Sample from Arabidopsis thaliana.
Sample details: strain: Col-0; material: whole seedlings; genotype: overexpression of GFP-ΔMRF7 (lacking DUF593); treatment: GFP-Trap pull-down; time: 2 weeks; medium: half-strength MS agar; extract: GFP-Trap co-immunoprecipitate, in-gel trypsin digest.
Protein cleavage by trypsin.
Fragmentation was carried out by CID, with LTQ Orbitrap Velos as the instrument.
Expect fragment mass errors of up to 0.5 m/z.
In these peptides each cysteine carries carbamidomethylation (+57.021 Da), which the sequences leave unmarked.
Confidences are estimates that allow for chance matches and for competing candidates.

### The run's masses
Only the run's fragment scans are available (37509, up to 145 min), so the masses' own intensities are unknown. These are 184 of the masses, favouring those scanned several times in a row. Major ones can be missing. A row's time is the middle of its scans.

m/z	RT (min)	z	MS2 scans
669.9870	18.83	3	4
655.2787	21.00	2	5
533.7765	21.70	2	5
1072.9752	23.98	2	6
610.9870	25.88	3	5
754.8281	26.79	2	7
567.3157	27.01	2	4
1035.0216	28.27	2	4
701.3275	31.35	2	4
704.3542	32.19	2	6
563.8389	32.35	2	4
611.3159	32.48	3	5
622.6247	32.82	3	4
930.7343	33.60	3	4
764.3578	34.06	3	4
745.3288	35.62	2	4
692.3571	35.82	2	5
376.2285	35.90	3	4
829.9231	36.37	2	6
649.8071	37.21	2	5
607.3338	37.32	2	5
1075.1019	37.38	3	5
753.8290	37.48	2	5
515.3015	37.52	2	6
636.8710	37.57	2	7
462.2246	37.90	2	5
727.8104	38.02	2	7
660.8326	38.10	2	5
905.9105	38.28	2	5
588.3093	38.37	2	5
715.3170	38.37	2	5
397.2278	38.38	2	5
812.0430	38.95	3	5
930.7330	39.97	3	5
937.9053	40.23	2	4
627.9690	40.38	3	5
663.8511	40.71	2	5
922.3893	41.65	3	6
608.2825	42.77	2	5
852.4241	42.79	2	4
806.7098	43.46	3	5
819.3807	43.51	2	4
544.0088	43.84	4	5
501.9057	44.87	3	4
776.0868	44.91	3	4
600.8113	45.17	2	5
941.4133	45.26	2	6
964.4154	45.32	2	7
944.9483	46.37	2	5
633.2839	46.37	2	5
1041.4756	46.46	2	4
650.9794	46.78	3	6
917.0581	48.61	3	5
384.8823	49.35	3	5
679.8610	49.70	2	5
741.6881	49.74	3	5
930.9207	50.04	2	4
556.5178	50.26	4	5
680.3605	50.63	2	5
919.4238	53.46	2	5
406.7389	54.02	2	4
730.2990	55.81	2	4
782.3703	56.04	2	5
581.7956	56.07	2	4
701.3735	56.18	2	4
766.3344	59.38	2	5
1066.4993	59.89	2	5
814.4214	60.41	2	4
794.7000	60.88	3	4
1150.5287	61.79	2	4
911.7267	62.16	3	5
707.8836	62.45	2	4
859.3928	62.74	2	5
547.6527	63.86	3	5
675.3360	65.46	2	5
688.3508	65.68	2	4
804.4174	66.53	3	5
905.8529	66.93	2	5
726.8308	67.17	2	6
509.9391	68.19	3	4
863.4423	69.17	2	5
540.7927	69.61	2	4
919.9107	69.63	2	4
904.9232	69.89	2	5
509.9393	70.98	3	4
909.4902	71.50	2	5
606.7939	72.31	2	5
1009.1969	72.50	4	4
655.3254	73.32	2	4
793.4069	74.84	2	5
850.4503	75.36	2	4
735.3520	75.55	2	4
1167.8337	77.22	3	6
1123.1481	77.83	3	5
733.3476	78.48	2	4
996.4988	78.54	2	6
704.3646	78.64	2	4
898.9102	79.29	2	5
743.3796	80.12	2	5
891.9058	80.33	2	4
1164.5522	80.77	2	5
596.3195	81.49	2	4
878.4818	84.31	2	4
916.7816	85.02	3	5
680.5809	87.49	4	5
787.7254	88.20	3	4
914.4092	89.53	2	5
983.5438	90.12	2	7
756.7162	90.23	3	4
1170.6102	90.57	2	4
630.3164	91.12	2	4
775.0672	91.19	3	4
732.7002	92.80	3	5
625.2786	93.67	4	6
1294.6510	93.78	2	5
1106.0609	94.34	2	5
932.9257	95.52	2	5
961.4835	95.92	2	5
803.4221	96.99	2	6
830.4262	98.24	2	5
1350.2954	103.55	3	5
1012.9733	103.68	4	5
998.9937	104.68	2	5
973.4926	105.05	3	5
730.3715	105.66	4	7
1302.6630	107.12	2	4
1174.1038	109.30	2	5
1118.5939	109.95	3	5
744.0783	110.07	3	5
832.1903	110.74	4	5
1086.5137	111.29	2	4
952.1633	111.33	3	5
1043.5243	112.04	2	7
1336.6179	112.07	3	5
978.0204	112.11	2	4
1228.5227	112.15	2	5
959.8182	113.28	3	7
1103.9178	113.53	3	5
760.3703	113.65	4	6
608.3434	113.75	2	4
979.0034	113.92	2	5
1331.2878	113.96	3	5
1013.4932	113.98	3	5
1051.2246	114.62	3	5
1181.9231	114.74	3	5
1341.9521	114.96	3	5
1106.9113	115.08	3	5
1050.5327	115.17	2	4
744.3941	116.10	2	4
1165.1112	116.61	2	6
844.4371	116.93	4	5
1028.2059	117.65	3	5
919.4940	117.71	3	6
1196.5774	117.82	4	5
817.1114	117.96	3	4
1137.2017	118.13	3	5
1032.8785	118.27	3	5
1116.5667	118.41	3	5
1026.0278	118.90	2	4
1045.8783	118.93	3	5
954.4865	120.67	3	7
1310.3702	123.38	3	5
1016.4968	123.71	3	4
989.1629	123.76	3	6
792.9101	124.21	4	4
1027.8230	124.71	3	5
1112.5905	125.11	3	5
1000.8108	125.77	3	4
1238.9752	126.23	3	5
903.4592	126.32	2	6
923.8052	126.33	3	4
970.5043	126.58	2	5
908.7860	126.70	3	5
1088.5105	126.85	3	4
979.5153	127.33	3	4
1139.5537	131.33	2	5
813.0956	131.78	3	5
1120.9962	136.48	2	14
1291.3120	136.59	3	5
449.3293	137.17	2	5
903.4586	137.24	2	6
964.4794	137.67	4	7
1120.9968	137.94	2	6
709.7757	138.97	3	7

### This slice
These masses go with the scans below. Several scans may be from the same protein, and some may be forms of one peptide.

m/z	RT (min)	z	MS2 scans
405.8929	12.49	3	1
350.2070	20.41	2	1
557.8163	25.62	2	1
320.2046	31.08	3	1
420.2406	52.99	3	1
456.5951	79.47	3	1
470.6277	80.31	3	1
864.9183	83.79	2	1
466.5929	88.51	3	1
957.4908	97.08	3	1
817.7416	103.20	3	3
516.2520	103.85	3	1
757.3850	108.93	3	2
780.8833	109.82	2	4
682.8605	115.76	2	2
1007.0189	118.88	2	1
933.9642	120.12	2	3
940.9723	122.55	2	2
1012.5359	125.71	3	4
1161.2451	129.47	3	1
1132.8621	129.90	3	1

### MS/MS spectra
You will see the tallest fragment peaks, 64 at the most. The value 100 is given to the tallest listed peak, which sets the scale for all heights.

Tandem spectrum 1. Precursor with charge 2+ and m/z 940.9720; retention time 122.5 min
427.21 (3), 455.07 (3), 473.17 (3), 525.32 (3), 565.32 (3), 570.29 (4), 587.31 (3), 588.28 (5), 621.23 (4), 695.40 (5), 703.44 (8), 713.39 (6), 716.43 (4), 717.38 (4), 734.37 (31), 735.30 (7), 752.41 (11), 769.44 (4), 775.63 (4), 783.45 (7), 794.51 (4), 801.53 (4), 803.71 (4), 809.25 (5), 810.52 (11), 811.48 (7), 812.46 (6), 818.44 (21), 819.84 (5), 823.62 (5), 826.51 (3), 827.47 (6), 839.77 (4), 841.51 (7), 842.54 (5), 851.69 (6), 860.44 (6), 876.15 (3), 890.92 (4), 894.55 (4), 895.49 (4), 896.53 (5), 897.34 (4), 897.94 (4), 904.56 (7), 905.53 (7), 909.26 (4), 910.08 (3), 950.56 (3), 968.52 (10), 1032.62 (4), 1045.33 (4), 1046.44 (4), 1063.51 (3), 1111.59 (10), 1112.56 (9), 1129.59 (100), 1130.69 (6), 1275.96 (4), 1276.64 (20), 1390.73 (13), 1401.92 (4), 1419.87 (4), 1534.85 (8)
Matched peaks:
  703.44 y6
  818.44 y7
  1032.62 y9
  1129.59 y10
  565.32 y10^2
  1276.64 y11
  1390.73 y12
  769.44 y13^2
  752.41 b6
  950.56 b8
  1063.51 b9
  1419.87 b12
  1534.85 b13
  1111.59 y10-H2O
  587.31 b5-H2O
  588.28 b5-NH3
  734.37 b6-H2O
  1130.69 y10+i
Peptide: EITFNFPTIDKLDGQE[Methyl], probable
From: Ribulose bisphosphate carboxylase large chain (rbcL, O03042)

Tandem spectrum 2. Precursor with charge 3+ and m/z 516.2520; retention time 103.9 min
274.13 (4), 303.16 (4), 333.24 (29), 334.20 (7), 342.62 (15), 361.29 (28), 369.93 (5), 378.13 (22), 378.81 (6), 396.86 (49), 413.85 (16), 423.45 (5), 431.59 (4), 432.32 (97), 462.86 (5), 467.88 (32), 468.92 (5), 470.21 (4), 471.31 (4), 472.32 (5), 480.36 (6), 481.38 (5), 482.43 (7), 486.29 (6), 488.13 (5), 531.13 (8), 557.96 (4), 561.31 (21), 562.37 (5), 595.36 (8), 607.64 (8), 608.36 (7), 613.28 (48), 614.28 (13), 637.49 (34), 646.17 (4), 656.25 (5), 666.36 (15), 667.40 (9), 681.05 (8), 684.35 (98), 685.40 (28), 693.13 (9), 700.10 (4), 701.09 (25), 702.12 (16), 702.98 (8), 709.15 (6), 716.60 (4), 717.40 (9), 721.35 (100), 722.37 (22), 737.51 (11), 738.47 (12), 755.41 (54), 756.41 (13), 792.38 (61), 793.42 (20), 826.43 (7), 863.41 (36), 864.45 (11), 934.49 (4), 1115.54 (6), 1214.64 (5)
Matched peaks:
  333.24 y2
  432.32 y3
  561.31 y4
  721.35 y5
  361.29 y5^2
  792.38 y6
  396.86 y6^2
  863.41 y7
  934.49 y8
  467.88 y8^2
  637.49 y11^2
  681.05 y12^2
  274.13 b2
  613.28 b5
  684.35 b6
  342.62 b6^2
  755.41 b7
  378.13 b7^2
  826.43 b8
  413.85 b8^2
  1115.54 b10
  1214.64 b11
  701.09 b12^2
  595.36 b5-H2O
  666.36 b6-H2O
  562.37 y4+i
  614.28 b5+i
  685.40 b6+i
  722.37 y5+i
  756.41 b7+i
  793.42 y6+i
  864.45 y7+i
Peptide: WSPELAAACEVWK, confident
From: Ribulose bisphosphate carboxylase large chain (rbcL, O03042)

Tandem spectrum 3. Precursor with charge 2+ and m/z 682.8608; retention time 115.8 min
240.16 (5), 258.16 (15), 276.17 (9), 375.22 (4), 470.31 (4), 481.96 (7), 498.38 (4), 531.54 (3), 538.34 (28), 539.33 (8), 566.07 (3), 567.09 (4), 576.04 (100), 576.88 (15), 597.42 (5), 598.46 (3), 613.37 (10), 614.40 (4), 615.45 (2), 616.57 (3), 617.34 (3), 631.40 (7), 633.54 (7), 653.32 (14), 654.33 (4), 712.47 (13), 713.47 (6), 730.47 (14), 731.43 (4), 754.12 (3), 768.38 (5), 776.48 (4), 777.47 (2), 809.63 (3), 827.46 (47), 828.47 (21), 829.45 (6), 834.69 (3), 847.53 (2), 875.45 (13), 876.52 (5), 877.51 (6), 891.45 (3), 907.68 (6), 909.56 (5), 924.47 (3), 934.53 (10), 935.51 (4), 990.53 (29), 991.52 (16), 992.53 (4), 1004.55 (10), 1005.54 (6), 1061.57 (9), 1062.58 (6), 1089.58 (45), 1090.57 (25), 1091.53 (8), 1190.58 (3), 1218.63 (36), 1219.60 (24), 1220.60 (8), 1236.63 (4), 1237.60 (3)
Matched peaks:
  276.17 y2
  375.22 y3
  538.34 y4
  653.32 y5
  768.38 y6
  924.47 y7
  576.04 y9^2
  633.54 y10^2
  597.42 b5
  712.47 b6
  827.46 b7
  990.53 b8
  1089.58 b9
  1218.63 b10
  258.16 y2-H2O
  1061.57 a9
  539.33 y4+i
  598.46 b5+i
  654.33 y5+i
  713.47 b6+i
  828.47 b7+i
  991.52 b8+i
  1090.57 b9+i
  1219.60 b10+i
Peptide: VDLLRDDYVEK, confident
From: Ribulose bisphosphate carboxylase large chain (rbcL, O03042)

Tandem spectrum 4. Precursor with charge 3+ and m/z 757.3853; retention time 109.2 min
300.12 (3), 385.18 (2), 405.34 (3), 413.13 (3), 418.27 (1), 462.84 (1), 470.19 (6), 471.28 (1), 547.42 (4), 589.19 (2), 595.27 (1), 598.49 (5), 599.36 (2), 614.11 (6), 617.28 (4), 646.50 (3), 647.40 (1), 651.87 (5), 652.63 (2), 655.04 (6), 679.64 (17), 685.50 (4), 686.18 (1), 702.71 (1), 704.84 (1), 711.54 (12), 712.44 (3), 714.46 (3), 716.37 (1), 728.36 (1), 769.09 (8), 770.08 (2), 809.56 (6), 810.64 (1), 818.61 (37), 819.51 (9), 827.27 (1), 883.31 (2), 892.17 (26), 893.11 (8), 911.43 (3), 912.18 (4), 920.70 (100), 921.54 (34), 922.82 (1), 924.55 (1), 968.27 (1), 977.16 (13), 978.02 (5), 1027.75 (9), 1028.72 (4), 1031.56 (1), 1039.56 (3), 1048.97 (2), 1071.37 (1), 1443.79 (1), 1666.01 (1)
Matched peaks:
  547.42 y4
  646.50 y5
  809.56 y6
  405.34 y6^2
  1039.56 y8
  598.49 y9^2
  655.04 y10^2
  711.54 y11^2
  769.09 y12^2
  818.61 y13^2
  892.17 y14^2
  920.70 y15^2
  614.11 y15^3
  977.16 y16^2
  651.87 y16^3
  1027.75 y17^2
  685.50 y17^3
  679.64 y17-H2O^3
  300.12 b3-H2O
  470.19 b5-H2O
  617.28 b6-H2O
  471.28 b5-H2O+i
  647.40 y5+i
  810.64 y6+i
Peptide: ESTLGFVDLLRDDYVEKDR, confident
From: Ribulose bisphosphate carboxylase large chain (rbcL, O03042)

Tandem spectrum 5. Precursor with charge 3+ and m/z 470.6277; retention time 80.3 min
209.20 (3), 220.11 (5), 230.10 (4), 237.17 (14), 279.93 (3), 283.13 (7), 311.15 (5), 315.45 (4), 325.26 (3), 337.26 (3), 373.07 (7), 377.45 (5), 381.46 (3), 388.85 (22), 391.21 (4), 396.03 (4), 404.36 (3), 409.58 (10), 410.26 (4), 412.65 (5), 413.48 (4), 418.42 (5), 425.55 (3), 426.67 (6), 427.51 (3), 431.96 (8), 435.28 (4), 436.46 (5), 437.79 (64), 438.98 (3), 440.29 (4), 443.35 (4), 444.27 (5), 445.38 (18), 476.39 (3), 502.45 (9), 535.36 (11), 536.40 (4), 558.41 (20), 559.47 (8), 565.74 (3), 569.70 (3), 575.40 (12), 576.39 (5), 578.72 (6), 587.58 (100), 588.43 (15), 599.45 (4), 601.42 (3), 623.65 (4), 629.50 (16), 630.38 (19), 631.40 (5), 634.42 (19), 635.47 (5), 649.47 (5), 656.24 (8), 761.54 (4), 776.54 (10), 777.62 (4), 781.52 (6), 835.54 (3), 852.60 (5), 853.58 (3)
Matched peaks:
  445.38 y4
  558.41 y5
  629.50 y6
  776.54 y7
  388.85 y7^2
  502.45 y10^2
  587.58 y12^2
  237.17 b2
  535.36 b6
  634.42 b7
  781.52 b8
  852.60 b9
  209.20 a2
  437.79 y13^3 or y8^2
  536.40 b6+i
  559.47 y5+i
  635.47 b7+i
  777.62 y7+i
  853.58 b9+i
Peptide: VHGLAGVFALGLKK, confident
From: Glycine dehydrogenase (decarboxylating) 2, mitochondrial (GLDP2, O80988)

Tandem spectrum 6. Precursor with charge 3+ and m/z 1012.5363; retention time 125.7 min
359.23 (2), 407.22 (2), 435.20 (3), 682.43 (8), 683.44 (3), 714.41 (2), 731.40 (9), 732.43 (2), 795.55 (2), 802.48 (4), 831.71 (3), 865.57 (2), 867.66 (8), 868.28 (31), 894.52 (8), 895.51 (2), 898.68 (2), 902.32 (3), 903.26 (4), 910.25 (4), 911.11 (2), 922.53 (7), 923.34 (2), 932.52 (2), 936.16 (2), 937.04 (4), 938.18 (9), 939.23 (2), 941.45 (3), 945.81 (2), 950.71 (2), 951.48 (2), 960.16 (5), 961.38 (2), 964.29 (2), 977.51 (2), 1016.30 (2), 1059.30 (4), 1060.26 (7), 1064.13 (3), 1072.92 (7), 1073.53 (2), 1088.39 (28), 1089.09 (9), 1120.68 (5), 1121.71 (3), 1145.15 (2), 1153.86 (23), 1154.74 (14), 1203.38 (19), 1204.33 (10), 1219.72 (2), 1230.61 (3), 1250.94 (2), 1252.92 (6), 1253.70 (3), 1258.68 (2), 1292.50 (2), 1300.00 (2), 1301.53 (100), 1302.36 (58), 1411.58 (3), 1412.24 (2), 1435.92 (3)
Matched peaks:
  682.43 y6
  831.71 y14^2
  938.18 y17^2
  1088.39 y21^2
  1153.86 y22^2
  1203.38 y23^2
  1252.92 y24^2
  1301.53 y25^2
  868.28 y25^3
  1411.58 y27^2
  435.20 b4
  731.40 b16^2
  683.44 y6+i
Peptide: DVGYPVVMGSGVAAASTYLQHHIPLIPSR, confident
From: Serine--glyoxylate aminotransferase (AGT1, Q56YA5)

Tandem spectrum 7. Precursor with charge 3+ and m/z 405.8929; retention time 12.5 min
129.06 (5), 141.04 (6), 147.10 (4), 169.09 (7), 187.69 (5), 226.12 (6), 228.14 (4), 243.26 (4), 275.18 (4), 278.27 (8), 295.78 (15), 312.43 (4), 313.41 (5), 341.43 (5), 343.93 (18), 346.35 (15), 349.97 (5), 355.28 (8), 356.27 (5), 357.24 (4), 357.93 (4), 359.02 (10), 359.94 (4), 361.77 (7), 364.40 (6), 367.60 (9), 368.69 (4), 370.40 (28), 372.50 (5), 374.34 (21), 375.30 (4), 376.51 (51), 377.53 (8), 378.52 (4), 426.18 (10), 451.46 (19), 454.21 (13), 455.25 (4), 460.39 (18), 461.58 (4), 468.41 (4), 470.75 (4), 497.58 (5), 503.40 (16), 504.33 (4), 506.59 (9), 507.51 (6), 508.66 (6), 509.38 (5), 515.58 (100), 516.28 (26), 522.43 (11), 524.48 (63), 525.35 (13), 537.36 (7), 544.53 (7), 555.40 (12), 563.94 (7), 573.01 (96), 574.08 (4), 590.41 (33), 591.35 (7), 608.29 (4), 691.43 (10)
Matched peaks:
  147.10 y1
  275.18 y2
  374.34 y3
  503.40 y4
  590.41 y5
  295.78 y5^2
  691.43 y6
  346.35 y6^2
  460.39 y8^2
  524.48 y9^2
  573.01 y10^2
  169.09 b2
  426.18 b4
  451.46 y8-H2O^2
  515.58 y9-H2O^2
  375.30 y3+i
  504.33 y4+i
  591.35 y5+i
Peptide: APQEVTSEVKK, confident
From: Adenylate kinase 4 (ADK1, O82514)

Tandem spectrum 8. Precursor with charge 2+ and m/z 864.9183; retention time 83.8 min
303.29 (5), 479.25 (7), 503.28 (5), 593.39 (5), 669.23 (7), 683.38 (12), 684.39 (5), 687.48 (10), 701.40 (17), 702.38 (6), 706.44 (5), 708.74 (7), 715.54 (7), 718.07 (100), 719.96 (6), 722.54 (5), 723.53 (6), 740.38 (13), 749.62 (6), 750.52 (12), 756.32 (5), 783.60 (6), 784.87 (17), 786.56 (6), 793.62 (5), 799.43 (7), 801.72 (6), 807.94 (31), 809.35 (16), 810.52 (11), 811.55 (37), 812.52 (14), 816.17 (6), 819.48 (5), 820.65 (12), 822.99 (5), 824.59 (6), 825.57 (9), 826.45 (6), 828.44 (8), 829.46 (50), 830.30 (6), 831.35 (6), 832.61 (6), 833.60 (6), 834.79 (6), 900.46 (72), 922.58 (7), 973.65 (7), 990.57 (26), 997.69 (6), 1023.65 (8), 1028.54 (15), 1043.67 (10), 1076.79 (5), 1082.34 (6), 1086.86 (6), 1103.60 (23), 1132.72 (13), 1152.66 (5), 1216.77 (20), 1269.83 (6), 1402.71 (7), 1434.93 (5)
Matched peaks:
  900.46 y9
  1028.54 y10
  1402.71 y13
  701.40 b6
  829.46 b7
  997.69 b9
  683.38 b6-H2O
  811.55 b7-H2O
  702.38 b6+i
  830.30 b7+i
Peptide: NLVCTLQPANEEQAAA, probable
From: Glycine dehydrogenase (decarboxylating) 2, mitochondrial (GLDP2, O80988)

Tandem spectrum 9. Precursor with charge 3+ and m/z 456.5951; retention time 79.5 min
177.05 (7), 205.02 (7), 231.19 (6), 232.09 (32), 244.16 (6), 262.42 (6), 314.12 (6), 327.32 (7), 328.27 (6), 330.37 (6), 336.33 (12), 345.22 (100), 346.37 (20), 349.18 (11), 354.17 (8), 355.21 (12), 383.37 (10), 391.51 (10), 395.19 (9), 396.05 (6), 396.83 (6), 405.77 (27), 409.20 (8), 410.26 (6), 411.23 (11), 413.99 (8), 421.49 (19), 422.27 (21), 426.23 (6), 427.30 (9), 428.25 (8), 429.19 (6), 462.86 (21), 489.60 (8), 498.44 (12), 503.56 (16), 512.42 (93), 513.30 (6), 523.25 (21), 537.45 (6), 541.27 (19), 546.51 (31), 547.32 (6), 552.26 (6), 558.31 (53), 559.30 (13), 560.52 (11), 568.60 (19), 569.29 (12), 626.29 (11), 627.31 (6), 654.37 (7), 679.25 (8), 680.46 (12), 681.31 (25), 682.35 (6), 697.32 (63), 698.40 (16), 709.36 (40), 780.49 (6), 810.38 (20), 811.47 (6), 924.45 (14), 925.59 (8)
Matched peaks:
  232.09 y2
  345.22 y3
  626.29 y6
  427.30 y9^2
  924.45 y10
  462.86 y10^2
  512.42 b12^2
  569.29 b13^2
  426.23 b5-H2O
  411.23 b10-H2O^2
  925.59 y10+i
Peptide: VSSGLAGAVPPSLGR, unlikely; else VSSGLAGVAPPSLGR, unlikely; else GKKATTHPVVSDK, unlikely
From: Callose synthase 10 (CALS10, Q9SJM0), if the peptide is right

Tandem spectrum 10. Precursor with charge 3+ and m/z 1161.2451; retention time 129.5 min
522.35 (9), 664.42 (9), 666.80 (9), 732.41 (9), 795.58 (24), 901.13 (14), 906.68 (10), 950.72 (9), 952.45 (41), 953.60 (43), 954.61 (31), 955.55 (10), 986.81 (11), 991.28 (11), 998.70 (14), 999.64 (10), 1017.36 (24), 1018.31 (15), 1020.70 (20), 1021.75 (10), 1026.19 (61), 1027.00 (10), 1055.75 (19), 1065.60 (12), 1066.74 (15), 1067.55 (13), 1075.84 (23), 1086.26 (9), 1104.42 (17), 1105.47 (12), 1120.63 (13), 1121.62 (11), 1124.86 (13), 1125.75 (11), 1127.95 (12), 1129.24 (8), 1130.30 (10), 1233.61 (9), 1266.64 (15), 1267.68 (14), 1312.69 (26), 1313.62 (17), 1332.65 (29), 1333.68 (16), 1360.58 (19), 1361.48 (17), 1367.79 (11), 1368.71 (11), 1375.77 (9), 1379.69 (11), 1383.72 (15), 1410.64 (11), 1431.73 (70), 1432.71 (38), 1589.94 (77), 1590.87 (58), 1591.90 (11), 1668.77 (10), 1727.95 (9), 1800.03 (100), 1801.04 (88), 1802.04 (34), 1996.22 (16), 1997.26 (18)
Matched peaks:
  664.42 y6
  906.68 y8
  1020.70 y9
  1312.69 y11
  1383.72 y12
  1727.95 y15
  1026.19 y18^2
  1075.84 y19^2
  1120.63 b10
  1233.61 b11
  1332.65 b12
  666.80 b12^2
  1431.73 b13
  1668.77 b30^2
  1066.74 y19-H2O^2
  522.35 a6
  1021.75 y9+i
  1121.62 b10+i
  1313.62 y11+i
  1333.68 b12+i
  1432.71 b13+i
Peptide: GIQGHGYYDELVVPIIENTAYENELTDSLTK, probable
From: Probable bifunctional methylthioribulose-1-phosphate dehydratase/enolase-phosphatase E1 (At5g53850, Q9FN41)

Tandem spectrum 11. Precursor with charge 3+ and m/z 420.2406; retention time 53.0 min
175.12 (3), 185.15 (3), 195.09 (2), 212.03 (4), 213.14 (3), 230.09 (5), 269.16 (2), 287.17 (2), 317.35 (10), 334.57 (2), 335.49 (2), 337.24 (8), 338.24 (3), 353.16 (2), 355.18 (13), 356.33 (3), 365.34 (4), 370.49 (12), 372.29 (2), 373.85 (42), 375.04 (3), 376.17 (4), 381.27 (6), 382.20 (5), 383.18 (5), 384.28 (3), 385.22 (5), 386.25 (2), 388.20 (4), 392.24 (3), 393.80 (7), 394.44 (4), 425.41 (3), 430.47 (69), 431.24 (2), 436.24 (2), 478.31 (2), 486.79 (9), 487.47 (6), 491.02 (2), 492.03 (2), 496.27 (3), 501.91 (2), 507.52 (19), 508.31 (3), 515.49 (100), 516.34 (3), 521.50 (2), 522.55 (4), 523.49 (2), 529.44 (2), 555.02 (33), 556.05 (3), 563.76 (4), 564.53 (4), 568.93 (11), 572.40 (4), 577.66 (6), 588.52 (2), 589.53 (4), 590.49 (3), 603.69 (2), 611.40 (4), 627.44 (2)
Matched peaks:
  317.35 y5^2
  373.85 y6^2
  430.47 y7^2
  486.79 y8^2
  515.49 y9^2
  230.09 b2
  287.17 b3
  507.52 b9^2
Peptide: DNGLLLHIHRA, confident
From: Ribulose bisphosphate carboxylase large chain (rbcL, O03042)

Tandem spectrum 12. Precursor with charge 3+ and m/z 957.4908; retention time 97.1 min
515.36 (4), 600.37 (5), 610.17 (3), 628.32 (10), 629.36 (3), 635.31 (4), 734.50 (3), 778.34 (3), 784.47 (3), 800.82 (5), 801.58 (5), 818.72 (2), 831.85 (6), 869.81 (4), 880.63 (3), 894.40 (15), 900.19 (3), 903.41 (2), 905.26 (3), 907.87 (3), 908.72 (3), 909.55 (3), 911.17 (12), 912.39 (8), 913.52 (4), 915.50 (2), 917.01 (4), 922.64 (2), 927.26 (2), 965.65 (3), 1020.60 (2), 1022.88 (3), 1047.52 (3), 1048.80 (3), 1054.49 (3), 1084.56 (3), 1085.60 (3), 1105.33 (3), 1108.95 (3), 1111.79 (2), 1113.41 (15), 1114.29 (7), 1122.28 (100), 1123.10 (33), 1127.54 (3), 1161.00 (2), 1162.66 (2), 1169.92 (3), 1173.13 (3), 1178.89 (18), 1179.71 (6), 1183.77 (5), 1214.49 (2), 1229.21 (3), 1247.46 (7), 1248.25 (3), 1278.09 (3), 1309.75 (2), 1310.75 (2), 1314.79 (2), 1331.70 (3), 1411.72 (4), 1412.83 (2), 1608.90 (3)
Matched peaks:
  635.31 y6
  734.50 y7
  1331.70 y13
  965.65 y18^2
  1122.28 y21^2
  1178.89 y22^2
  515.36 b4
  628.32 b5
  1054.49 b9
  911.17 b16^2
  629.36 b5+i
Peptide: YTIHLPTDISEIRPGQDVTVTTDNGK, probable
From: Aconitate hydratase 3, mitochondrial (ACO3, Q9SIB9)

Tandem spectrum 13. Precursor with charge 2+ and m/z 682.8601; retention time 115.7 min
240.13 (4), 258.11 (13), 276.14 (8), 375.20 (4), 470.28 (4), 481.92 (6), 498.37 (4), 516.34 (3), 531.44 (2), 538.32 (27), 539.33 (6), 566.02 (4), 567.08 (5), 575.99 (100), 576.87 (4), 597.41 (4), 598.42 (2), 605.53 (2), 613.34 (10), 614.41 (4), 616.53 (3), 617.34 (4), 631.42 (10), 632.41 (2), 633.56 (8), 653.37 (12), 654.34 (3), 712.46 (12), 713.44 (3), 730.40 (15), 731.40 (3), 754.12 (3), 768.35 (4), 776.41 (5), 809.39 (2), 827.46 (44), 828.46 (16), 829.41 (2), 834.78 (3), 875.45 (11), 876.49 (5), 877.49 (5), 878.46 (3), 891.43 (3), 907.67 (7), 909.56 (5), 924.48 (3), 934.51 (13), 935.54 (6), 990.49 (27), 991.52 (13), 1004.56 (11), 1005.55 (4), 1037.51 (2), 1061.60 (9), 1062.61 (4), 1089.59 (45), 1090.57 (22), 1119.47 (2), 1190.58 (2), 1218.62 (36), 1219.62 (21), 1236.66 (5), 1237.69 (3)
Same precursor as scan 3 and at about the same time. Recurring here: scan 3's b10, y2, y3, y4, y5, y6, y7 and y9^2.
Matched peaks:
  276.14 y2
  375.20 y3
  538.32 y4
  653.37 y5
  768.35 y6
  924.48 y7
  1037.51 y8
  575.99 y9^2
  597.41 b5
  712.46 b6
  827.46 b7
  990.49 b8
  1089.59 b9
  1218.62 b10
  258.11 y2-H2O
  809.39 b7-H2O
  1061.60 a9
  539.33 y4+i
  598.42 b5+i
  654.34 y5+i
  713.44 b6+i
  828.46 b7+i
  991.52 b8+i
  1090.57 b9+i
  1219.62 b10+i
Peptide: VDLLRDDYVEK, confident
From: Ribulose bisphosphate carboxylase large chain (rbcL, O03042)

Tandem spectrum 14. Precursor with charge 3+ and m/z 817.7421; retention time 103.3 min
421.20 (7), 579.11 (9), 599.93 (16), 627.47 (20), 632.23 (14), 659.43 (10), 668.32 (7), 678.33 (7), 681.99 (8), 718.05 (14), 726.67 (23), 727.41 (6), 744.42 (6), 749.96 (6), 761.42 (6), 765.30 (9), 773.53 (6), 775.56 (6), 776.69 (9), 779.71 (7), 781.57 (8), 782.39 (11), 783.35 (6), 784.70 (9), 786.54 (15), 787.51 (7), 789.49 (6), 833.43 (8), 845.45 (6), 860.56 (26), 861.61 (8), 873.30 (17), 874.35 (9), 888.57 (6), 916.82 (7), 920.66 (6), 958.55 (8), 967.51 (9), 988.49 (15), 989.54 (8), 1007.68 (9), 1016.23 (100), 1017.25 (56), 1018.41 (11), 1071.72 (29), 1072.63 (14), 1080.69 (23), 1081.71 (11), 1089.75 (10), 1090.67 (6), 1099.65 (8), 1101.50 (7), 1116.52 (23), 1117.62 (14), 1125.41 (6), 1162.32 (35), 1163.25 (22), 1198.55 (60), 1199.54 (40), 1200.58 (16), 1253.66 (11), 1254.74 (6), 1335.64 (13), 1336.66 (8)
Matched peaks:
  579.11 y5
  873.30 y7
  988.49 y8
  1101.50 y9
  1198.55 y10
  599.93 y10^2
  1335.64 y11
  668.32 y11^2
  718.05 y12^2
  782.39 y13^2
  860.56 y15^2
  916.82 y16^2
  967.51 y17^2
  1016.23 y18^2
  1080.69 y19^2
  1162.32 y20^2
  421.20 b3
  789.49 b7
  888.57 b8
  1116.52 b10
  1253.66 b11
  627.47 b11^2
  773.53 y13-H2O^2
  958.55 y17-H2O^2
  1071.72 y19-H2O^2
  1099.65 b10-NH3
  761.42 a7
  874.35 y7+i
  989.54 y8+i
  1117.62 b10+i
  1199.54 y10+i
  1254.74 b11+i
  1336.66 y11+i
Peptide: KYEPTIGVEVHPLDFFTNCGK, confident
From: GTP-binding nuclear protein Ran-1 (RAN1, P41916) (or a close relative)

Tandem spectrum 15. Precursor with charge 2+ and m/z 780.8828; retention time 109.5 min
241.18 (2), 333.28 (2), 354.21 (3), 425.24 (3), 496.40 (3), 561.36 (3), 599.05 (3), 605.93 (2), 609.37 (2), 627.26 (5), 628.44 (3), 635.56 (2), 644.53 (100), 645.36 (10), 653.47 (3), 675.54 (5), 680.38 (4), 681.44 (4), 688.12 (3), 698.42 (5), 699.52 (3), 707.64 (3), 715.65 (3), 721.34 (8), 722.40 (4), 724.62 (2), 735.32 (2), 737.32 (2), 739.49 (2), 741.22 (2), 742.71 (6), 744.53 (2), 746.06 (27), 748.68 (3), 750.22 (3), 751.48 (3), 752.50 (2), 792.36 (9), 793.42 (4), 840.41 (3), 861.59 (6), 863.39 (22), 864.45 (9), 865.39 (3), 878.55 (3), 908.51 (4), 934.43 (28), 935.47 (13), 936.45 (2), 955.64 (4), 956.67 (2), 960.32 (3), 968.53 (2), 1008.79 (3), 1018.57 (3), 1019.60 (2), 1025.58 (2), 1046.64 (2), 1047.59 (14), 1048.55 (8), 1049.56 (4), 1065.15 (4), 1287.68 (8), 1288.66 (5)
Against scan 2, the neutral mass is about 14.02 Da heavier. The peaks in common include that scan's y2, y4, y5, y6, y7 and y8. Shifted by that mass, divided by the ion's charge: that scan's b5 to 627.26, b6 to 698.42, b8 to 840.41, y11^2 to 644.53.
Matched peaks:
  333.28 y2
  561.36 y4
  721.34 y5
  792.36 y6
  863.39 y7
  934.43 y8
  1047.59 y9
  1287.68 y11
  644.53 y11^2
  627.26 b5
  698.42 b6
  840.41 b8
  609.37 b5-H2O
  680.38 b6-H2O
  722.40 y5+i
  793.42 y6+i
  864.45 y7+i
  935.47 y8+i
  1048.55 y9+i
  1288.66 y11+i
Peptide: WSPE[Methyl]LAAACEVWK, probable
From: Ribulose bisphosphate carboxylase large chain (rbcL, O03042)

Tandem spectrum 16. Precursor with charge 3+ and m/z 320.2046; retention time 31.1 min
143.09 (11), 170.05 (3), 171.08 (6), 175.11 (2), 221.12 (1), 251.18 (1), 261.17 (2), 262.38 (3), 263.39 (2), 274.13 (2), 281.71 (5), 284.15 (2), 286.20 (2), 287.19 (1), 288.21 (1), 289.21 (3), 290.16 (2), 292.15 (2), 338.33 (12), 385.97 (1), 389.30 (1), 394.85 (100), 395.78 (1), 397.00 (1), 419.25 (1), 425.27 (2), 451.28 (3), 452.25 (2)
Matched peaks:
  281.71 y4^2
  338.33 y5^2
  394.85 y6^2
  451.28 y7^2
  171.08 b2
  143.09 a2
Peptide: GLLLHIHR, confident
From: Ribulose bisphosphate carboxylase large chain (rbcL, O03042)

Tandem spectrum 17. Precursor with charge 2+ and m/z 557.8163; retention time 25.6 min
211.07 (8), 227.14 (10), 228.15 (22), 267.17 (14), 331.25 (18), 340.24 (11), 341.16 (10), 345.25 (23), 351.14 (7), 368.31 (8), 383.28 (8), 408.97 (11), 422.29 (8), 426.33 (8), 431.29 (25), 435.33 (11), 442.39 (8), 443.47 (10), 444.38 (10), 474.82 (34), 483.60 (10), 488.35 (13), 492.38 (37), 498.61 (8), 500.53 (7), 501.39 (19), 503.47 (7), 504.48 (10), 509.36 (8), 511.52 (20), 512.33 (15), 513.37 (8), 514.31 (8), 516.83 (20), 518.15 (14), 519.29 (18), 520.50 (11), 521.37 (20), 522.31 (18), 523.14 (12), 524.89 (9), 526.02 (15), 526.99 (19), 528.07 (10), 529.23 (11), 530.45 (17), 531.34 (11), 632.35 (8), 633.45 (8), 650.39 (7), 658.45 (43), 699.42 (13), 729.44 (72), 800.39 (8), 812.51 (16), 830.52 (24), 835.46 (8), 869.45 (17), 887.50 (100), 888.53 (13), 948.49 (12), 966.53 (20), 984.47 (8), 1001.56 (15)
Matched peaks:
  431.29 y4
  658.45 y6
  729.44 y7
  830.52 y8
  887.50 y9
  444.38 y9^2
  1001.56 y10
  501.39 y10^2
  228.15 b2
  869.45 b9
  812.51 y8-H2O
  984.47 y10-NH3
  492.38 y10-H2O^2
  211.07 b2-NH3
  267.17 b3-H2O
  368.31 b4-H2O
  888.53 y9+i
Peptide: INGTANINAVK, confident
From: NAD(P)-binding Rossmann-fold superfamily protein (At5g15910, Q949S7)

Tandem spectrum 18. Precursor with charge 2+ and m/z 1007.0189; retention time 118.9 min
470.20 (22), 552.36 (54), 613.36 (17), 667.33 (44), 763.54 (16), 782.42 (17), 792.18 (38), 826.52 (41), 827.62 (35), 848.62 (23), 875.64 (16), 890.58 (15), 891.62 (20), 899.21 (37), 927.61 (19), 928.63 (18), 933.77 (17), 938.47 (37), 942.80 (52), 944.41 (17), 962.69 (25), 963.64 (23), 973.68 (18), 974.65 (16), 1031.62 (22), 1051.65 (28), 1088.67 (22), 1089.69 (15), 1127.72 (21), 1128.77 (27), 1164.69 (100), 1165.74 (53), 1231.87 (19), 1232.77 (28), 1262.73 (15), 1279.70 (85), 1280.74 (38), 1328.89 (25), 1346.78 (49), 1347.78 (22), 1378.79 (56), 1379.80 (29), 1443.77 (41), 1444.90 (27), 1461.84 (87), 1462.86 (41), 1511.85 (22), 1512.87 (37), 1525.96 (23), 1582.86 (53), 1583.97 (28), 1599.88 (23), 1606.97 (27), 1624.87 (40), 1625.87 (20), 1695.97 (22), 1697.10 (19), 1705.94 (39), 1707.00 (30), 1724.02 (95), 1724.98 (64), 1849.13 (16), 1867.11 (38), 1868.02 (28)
Relative to scan 4, the neutral mass is about 257.11 Da lighter. Shifted by that mass, divided by the ion's charge: that scan's y6 to 552.36 (y4 here), y8 to 782.42 (y6 here), y14^2 to 763.54 (y12^2 here), y15^2 to 792.18 (y13^2 here), y16^2 to 848.62 (y14^2 here).
Matched peaks:
  552.36 y4
  667.33 y5
  782.42 y6
  938.47 y7
  1051.65 y8
  1164.69 y9
  1279.70 y10
  1378.79 y11
  1525.96 y12
  763.54 y12^2
  1582.86 y13
  792.18 y13^2
  1695.97 y14
  848.62 y14^2
  899.21 y15^2
  942.80 y16^2
  962.69 b9
  1231.87 b11
  1346.78 b12
  1461.84 b13
  1624.87 b14
  1724.02 b15
  1867.11 b16
  1262.73 y10-NH3
  470.20 b5-H2O
  1443.77 b13-H2O
  1705.94 b15-H2O
  1165.74 y9+i
  1280.74 y10+i
  1347.78 b12+i
  1379.80 y11+i
  1444.90 b13-H2O+i
  1462.86 b13+i
  1583.97 y13+i
  1625.87 b14+i
  1697.10 y14+i
  1707.00 b15-H2O+i
  1724.98 b15+i
  1868.02 b16+i
Peptide: ESTLGFVDLLRDDYVE[Methyl]K, probable
From: Ribulose bisphosphate carboxylase large chain (rbcL, O03042)

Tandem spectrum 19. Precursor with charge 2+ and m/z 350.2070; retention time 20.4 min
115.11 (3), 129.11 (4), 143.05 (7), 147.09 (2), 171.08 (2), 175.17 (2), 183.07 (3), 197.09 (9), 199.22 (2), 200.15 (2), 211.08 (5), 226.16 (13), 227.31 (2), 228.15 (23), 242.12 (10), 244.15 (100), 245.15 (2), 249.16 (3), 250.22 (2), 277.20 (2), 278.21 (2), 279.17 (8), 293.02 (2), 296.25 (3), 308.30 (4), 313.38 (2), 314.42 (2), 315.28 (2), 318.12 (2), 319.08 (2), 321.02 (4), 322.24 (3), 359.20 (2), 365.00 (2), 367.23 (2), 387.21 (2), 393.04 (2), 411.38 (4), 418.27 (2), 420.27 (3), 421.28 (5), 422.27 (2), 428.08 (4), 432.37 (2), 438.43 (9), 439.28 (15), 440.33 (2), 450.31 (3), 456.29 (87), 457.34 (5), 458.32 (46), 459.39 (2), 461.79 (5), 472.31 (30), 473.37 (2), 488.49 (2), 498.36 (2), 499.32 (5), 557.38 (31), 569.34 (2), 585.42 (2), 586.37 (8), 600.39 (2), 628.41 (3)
Matched peaks:
  147.09 y1
  244.15 y2
  472.31 y4
  628.41 y6
  228.15 b3
  456.29 b5
  129.11 y1-H2O
  226.16 y2-H2O
  438.43 b5-H2O
  143.05 a2
  457.34 b5+i
  473.37 y4+i
Peptide: AVGVEPK, probable
From: Uncharacterized protein At2g29670 (At2g29670, Q8GW79)

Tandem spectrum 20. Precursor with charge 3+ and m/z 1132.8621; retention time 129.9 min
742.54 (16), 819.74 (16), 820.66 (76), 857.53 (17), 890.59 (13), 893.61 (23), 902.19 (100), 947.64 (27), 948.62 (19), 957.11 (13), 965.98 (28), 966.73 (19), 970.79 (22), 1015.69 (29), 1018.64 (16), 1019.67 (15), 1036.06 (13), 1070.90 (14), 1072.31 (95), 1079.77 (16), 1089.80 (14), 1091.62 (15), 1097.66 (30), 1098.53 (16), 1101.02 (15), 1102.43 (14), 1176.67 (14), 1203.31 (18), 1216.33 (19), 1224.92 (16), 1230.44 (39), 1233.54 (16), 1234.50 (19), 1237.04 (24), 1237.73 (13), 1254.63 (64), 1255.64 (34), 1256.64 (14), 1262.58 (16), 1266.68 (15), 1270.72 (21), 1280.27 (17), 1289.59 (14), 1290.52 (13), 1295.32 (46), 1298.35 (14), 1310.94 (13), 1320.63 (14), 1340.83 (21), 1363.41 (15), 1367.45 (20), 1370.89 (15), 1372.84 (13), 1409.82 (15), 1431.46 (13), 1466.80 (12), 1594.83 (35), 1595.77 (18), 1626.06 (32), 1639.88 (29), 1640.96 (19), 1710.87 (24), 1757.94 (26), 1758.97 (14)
Matched peaks:
  742.54 y6
  857.53 y7
  970.79 y8
  1639.88 y15
  820.66 y15^2
  902.19 y16^2
  965.98 y17^2
  1015.69 y18^2
  1072.31 y19^2
  1230.44 y22^2
  1254.63 b12
  1466.80 b14
  1594.83 b15
  1757.94 b16
  1626.06 b30^2
  1237.73 y11-H2O
  947.64 b18-H2O^2
  1270.72 b24^2 or y23-H2O^2
  1595.77 b15+i
  1640.96 y15+i
  1758.97 b16+i
Peptide: DVDYSSGDVCGVLVQYPGTEGEVLDYGEFVK, probable
From: Glycine dehydrogenase (decarboxylating) 2, mitochondrial (GLDP2, O80988)

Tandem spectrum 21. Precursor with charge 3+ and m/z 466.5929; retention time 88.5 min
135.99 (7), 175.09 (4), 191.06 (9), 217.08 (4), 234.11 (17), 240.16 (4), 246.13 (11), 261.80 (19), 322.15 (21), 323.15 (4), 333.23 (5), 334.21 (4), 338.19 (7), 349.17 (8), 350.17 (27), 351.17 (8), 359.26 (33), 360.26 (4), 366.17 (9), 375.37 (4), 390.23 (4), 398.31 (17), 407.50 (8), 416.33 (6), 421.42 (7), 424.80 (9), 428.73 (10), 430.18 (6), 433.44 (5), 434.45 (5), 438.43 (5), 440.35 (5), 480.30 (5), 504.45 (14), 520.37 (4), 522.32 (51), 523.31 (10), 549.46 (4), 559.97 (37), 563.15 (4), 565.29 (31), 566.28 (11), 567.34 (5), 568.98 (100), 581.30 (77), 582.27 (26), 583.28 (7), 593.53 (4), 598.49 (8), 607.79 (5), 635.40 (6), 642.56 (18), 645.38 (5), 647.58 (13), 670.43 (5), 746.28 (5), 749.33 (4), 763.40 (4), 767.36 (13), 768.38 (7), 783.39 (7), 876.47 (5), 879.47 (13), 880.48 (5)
Matched peaks:
  175.09 y1
  246.13 y2
  359.26 y3
  522.32 y4
  261.80 y4^2
  635.40 y5
  879.47 y7
  440.35 y7^2
  504.45 y8^2
  568.98 y9^2
  642.56 y10^2
  428.73 y10^3
  763.40 b6
  876.47 b7
  520.37 b8^2
  559.97 y9-H2O^2
  746.28 b6-NH3
  234.11 a2
  135.99 imm Y
  360.26 y3+i
  523.31 y4+i
  880.48 y7+i
Peptide: NFEKPFLYLAR, confident
From: GTP-binding nuclear protein Ran-1 (RAN1, P41916) (or a close relative)

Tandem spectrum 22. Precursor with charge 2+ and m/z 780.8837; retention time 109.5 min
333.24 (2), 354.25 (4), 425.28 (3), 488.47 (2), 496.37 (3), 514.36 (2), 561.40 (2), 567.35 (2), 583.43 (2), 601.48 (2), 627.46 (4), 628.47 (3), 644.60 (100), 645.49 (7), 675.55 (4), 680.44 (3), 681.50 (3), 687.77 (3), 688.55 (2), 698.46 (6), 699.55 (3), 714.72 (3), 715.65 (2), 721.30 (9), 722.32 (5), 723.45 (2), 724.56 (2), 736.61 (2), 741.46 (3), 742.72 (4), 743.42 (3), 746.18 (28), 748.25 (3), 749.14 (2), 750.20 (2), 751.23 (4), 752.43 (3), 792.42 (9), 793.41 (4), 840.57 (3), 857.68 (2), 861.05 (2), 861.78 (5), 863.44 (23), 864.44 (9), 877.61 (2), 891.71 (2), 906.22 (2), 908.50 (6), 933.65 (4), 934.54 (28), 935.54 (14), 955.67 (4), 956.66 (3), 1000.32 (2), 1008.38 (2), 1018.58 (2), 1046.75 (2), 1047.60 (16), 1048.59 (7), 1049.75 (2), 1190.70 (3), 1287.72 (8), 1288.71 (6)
The same precursor as scan 15 and at about the same time. The peaks in common include that scan's y4, y5, y6, y7, y8, y9, y11 and y11^2.
Matched peaks:
  333.24 y2
  561.40 y4
  721.30 y5
  792.42 y6
  863.44 y7
  934.54 y8
  1047.60 y9
  1190.70 y10
  1287.72 y11
  644.60 y11^2
  514.36 b4
  627.46 b5
  698.46 b6
  840.57 b8
  496.37 b4-H2O
  680.44 b6-H2O
  741.46 a7
  699.55 b6+i
  722.32 y5+i
  793.41 y6+i
  864.44 y7+i
  935.54 y8+i
  1048.59 y9+i
  1288.71 y11+i
Peptide: WSPE[Methyl]LAAACEVWK, probable
From: Ribulose bisphosphate carboxylase large chain (rbcL, O03042)

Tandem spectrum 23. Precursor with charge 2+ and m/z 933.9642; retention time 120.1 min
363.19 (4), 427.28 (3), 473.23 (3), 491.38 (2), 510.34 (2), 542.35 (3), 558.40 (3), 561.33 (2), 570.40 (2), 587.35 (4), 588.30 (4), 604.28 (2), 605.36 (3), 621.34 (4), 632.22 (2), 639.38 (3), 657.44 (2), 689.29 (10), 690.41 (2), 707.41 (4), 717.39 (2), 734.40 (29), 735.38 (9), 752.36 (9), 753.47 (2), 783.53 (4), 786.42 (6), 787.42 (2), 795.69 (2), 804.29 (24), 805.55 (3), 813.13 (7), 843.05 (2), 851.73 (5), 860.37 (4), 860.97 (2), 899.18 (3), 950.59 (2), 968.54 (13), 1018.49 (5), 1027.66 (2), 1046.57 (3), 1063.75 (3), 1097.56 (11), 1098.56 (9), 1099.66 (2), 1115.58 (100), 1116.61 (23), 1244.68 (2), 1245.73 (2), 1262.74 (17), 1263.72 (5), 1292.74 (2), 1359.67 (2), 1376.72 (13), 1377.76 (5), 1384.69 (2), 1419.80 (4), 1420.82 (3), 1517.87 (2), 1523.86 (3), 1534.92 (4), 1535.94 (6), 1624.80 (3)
Compared with scan 1, this peptide measures about 14.02 Da lighter. The peaks in common include scan 1's b6, b12 and b13. Shifted by that mass, divided by the ion's charge: scan 1's y6 to 689.29, y7 to 804.29, y9 to 1018.49, y10 to 1115.58, y10^2 to 558.40.
Matched peaks:
  561.33 y5
  689.29 y6
  804.29 y7
  1018.49 y9
  1115.58 y10
  558.40 y10^2
  1262.74 y11
  1376.72 y12
  1523.86 y13
  1624.80 y14
  813.13 y14^2
  605.36 b5
  752.36 b6
  1419.80 b12
  1534.92 b13
  786.42 y7-H2O
  1097.56 y10-H2O
  1244.68 y11-H2O
  1359.67 y12-NH3
  473.23 b4-H2O
  587.35 b5-H2O
  734.40 b6-H2O
  1046.57 b9-NH3
  1517.87 b13-NH3
  690.41 y6+i
  753.47 b6+i
  1116.61 y10+i
  1245.73 y11-H2O+i
  1263.72 y11+i
  1377.76 y12+i
  1420.82 b12+i
Peptide: EITFNFPTIDKLDGQE, confident
From: Ribulose bisphosphate carboxylase large chain (rbcL, O03042)

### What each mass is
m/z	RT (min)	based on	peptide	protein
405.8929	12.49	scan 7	APQEVTSEVKK	ADK1
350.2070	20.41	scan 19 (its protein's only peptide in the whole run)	AVGVEPK	Uncharacterized protein At2g29670 (Q8GW79) (rests on one peptide)
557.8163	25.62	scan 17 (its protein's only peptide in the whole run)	INGTANINAVK	NAD(P)-binding Rossmann-fold superfamily protein (Q949S7) (rests on one peptide)
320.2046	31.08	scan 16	GLLLHIHR	rbcL
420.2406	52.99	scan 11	DNGLLLHIHRA	rbcL
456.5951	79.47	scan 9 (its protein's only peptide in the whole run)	VSSGLAGAVPPSLGR (only a guess)	CALS10, if the peptide is right (rests on one peptide)
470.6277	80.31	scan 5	VHGLAGVFALGLKK	GLDP2
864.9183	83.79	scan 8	NLVCTLQPANEEQAAA	GLDP2
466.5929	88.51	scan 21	NFEKPFLYLAR	RAN1 (or a close relative)
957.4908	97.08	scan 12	YTIHLPTDISEIRPGQDVTVTTDNGK	ACO3
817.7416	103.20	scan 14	KYEPTIGVEVHPLDFFTNCGK	RAN1 (or a close relative)
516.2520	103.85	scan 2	WSPELAAACEVWK	rbcL
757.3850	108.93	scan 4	ESTLGFVDLLRDDYVEKDR	rbcL
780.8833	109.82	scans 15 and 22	WSPE[Methyl]LAAACEVWK	rbcL
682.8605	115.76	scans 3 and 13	VDLLRDDYVEK	rbcL
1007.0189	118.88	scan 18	ESTLGFVDLLRDDYVE[Methyl]K	rbcL
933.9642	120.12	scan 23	EITFNFPTIDKLDGQE	rbcL
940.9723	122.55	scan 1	EITFNFPTIDKLDGQE[Methyl]	rbcL
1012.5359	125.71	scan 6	DVGYPVVMGSGVAAASTYLQHHIPLIPSR	AGT1
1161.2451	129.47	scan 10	GIQGHGYYDELVVPIIENTAYENELTDSLTK	At5g53850
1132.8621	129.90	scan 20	DVDYSSGDVCGVLVQYPGTEGEVLDYGEFVK	GLDP2

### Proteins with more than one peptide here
- Scans 1, 2, 3, 4, 11, 13, 15, 16, 18, 22 and 23: 7 peptides of Ribulose bisphosphate carboxylase large chain (rbcL, O03042). These scans cover residues 286-296, 340-358 and 451-479 of its 479 residues.
- Scans 5, 8 and 20: 3 peptides of Glycine dehydrogenase (decarboxylating) 2, mitochondrial (GLDP2, O80988). These scans cover residues 277-307, 437-450 and 1025-1040 of its 1044 residues.
- Scans 14 and 21: 2 peptides of GTP-binding nuclear protein Ran-1 (RAN1, P41916). These scans cover residues 41-61 and 159-169 of its 221 residues. Each could also come from a close relative.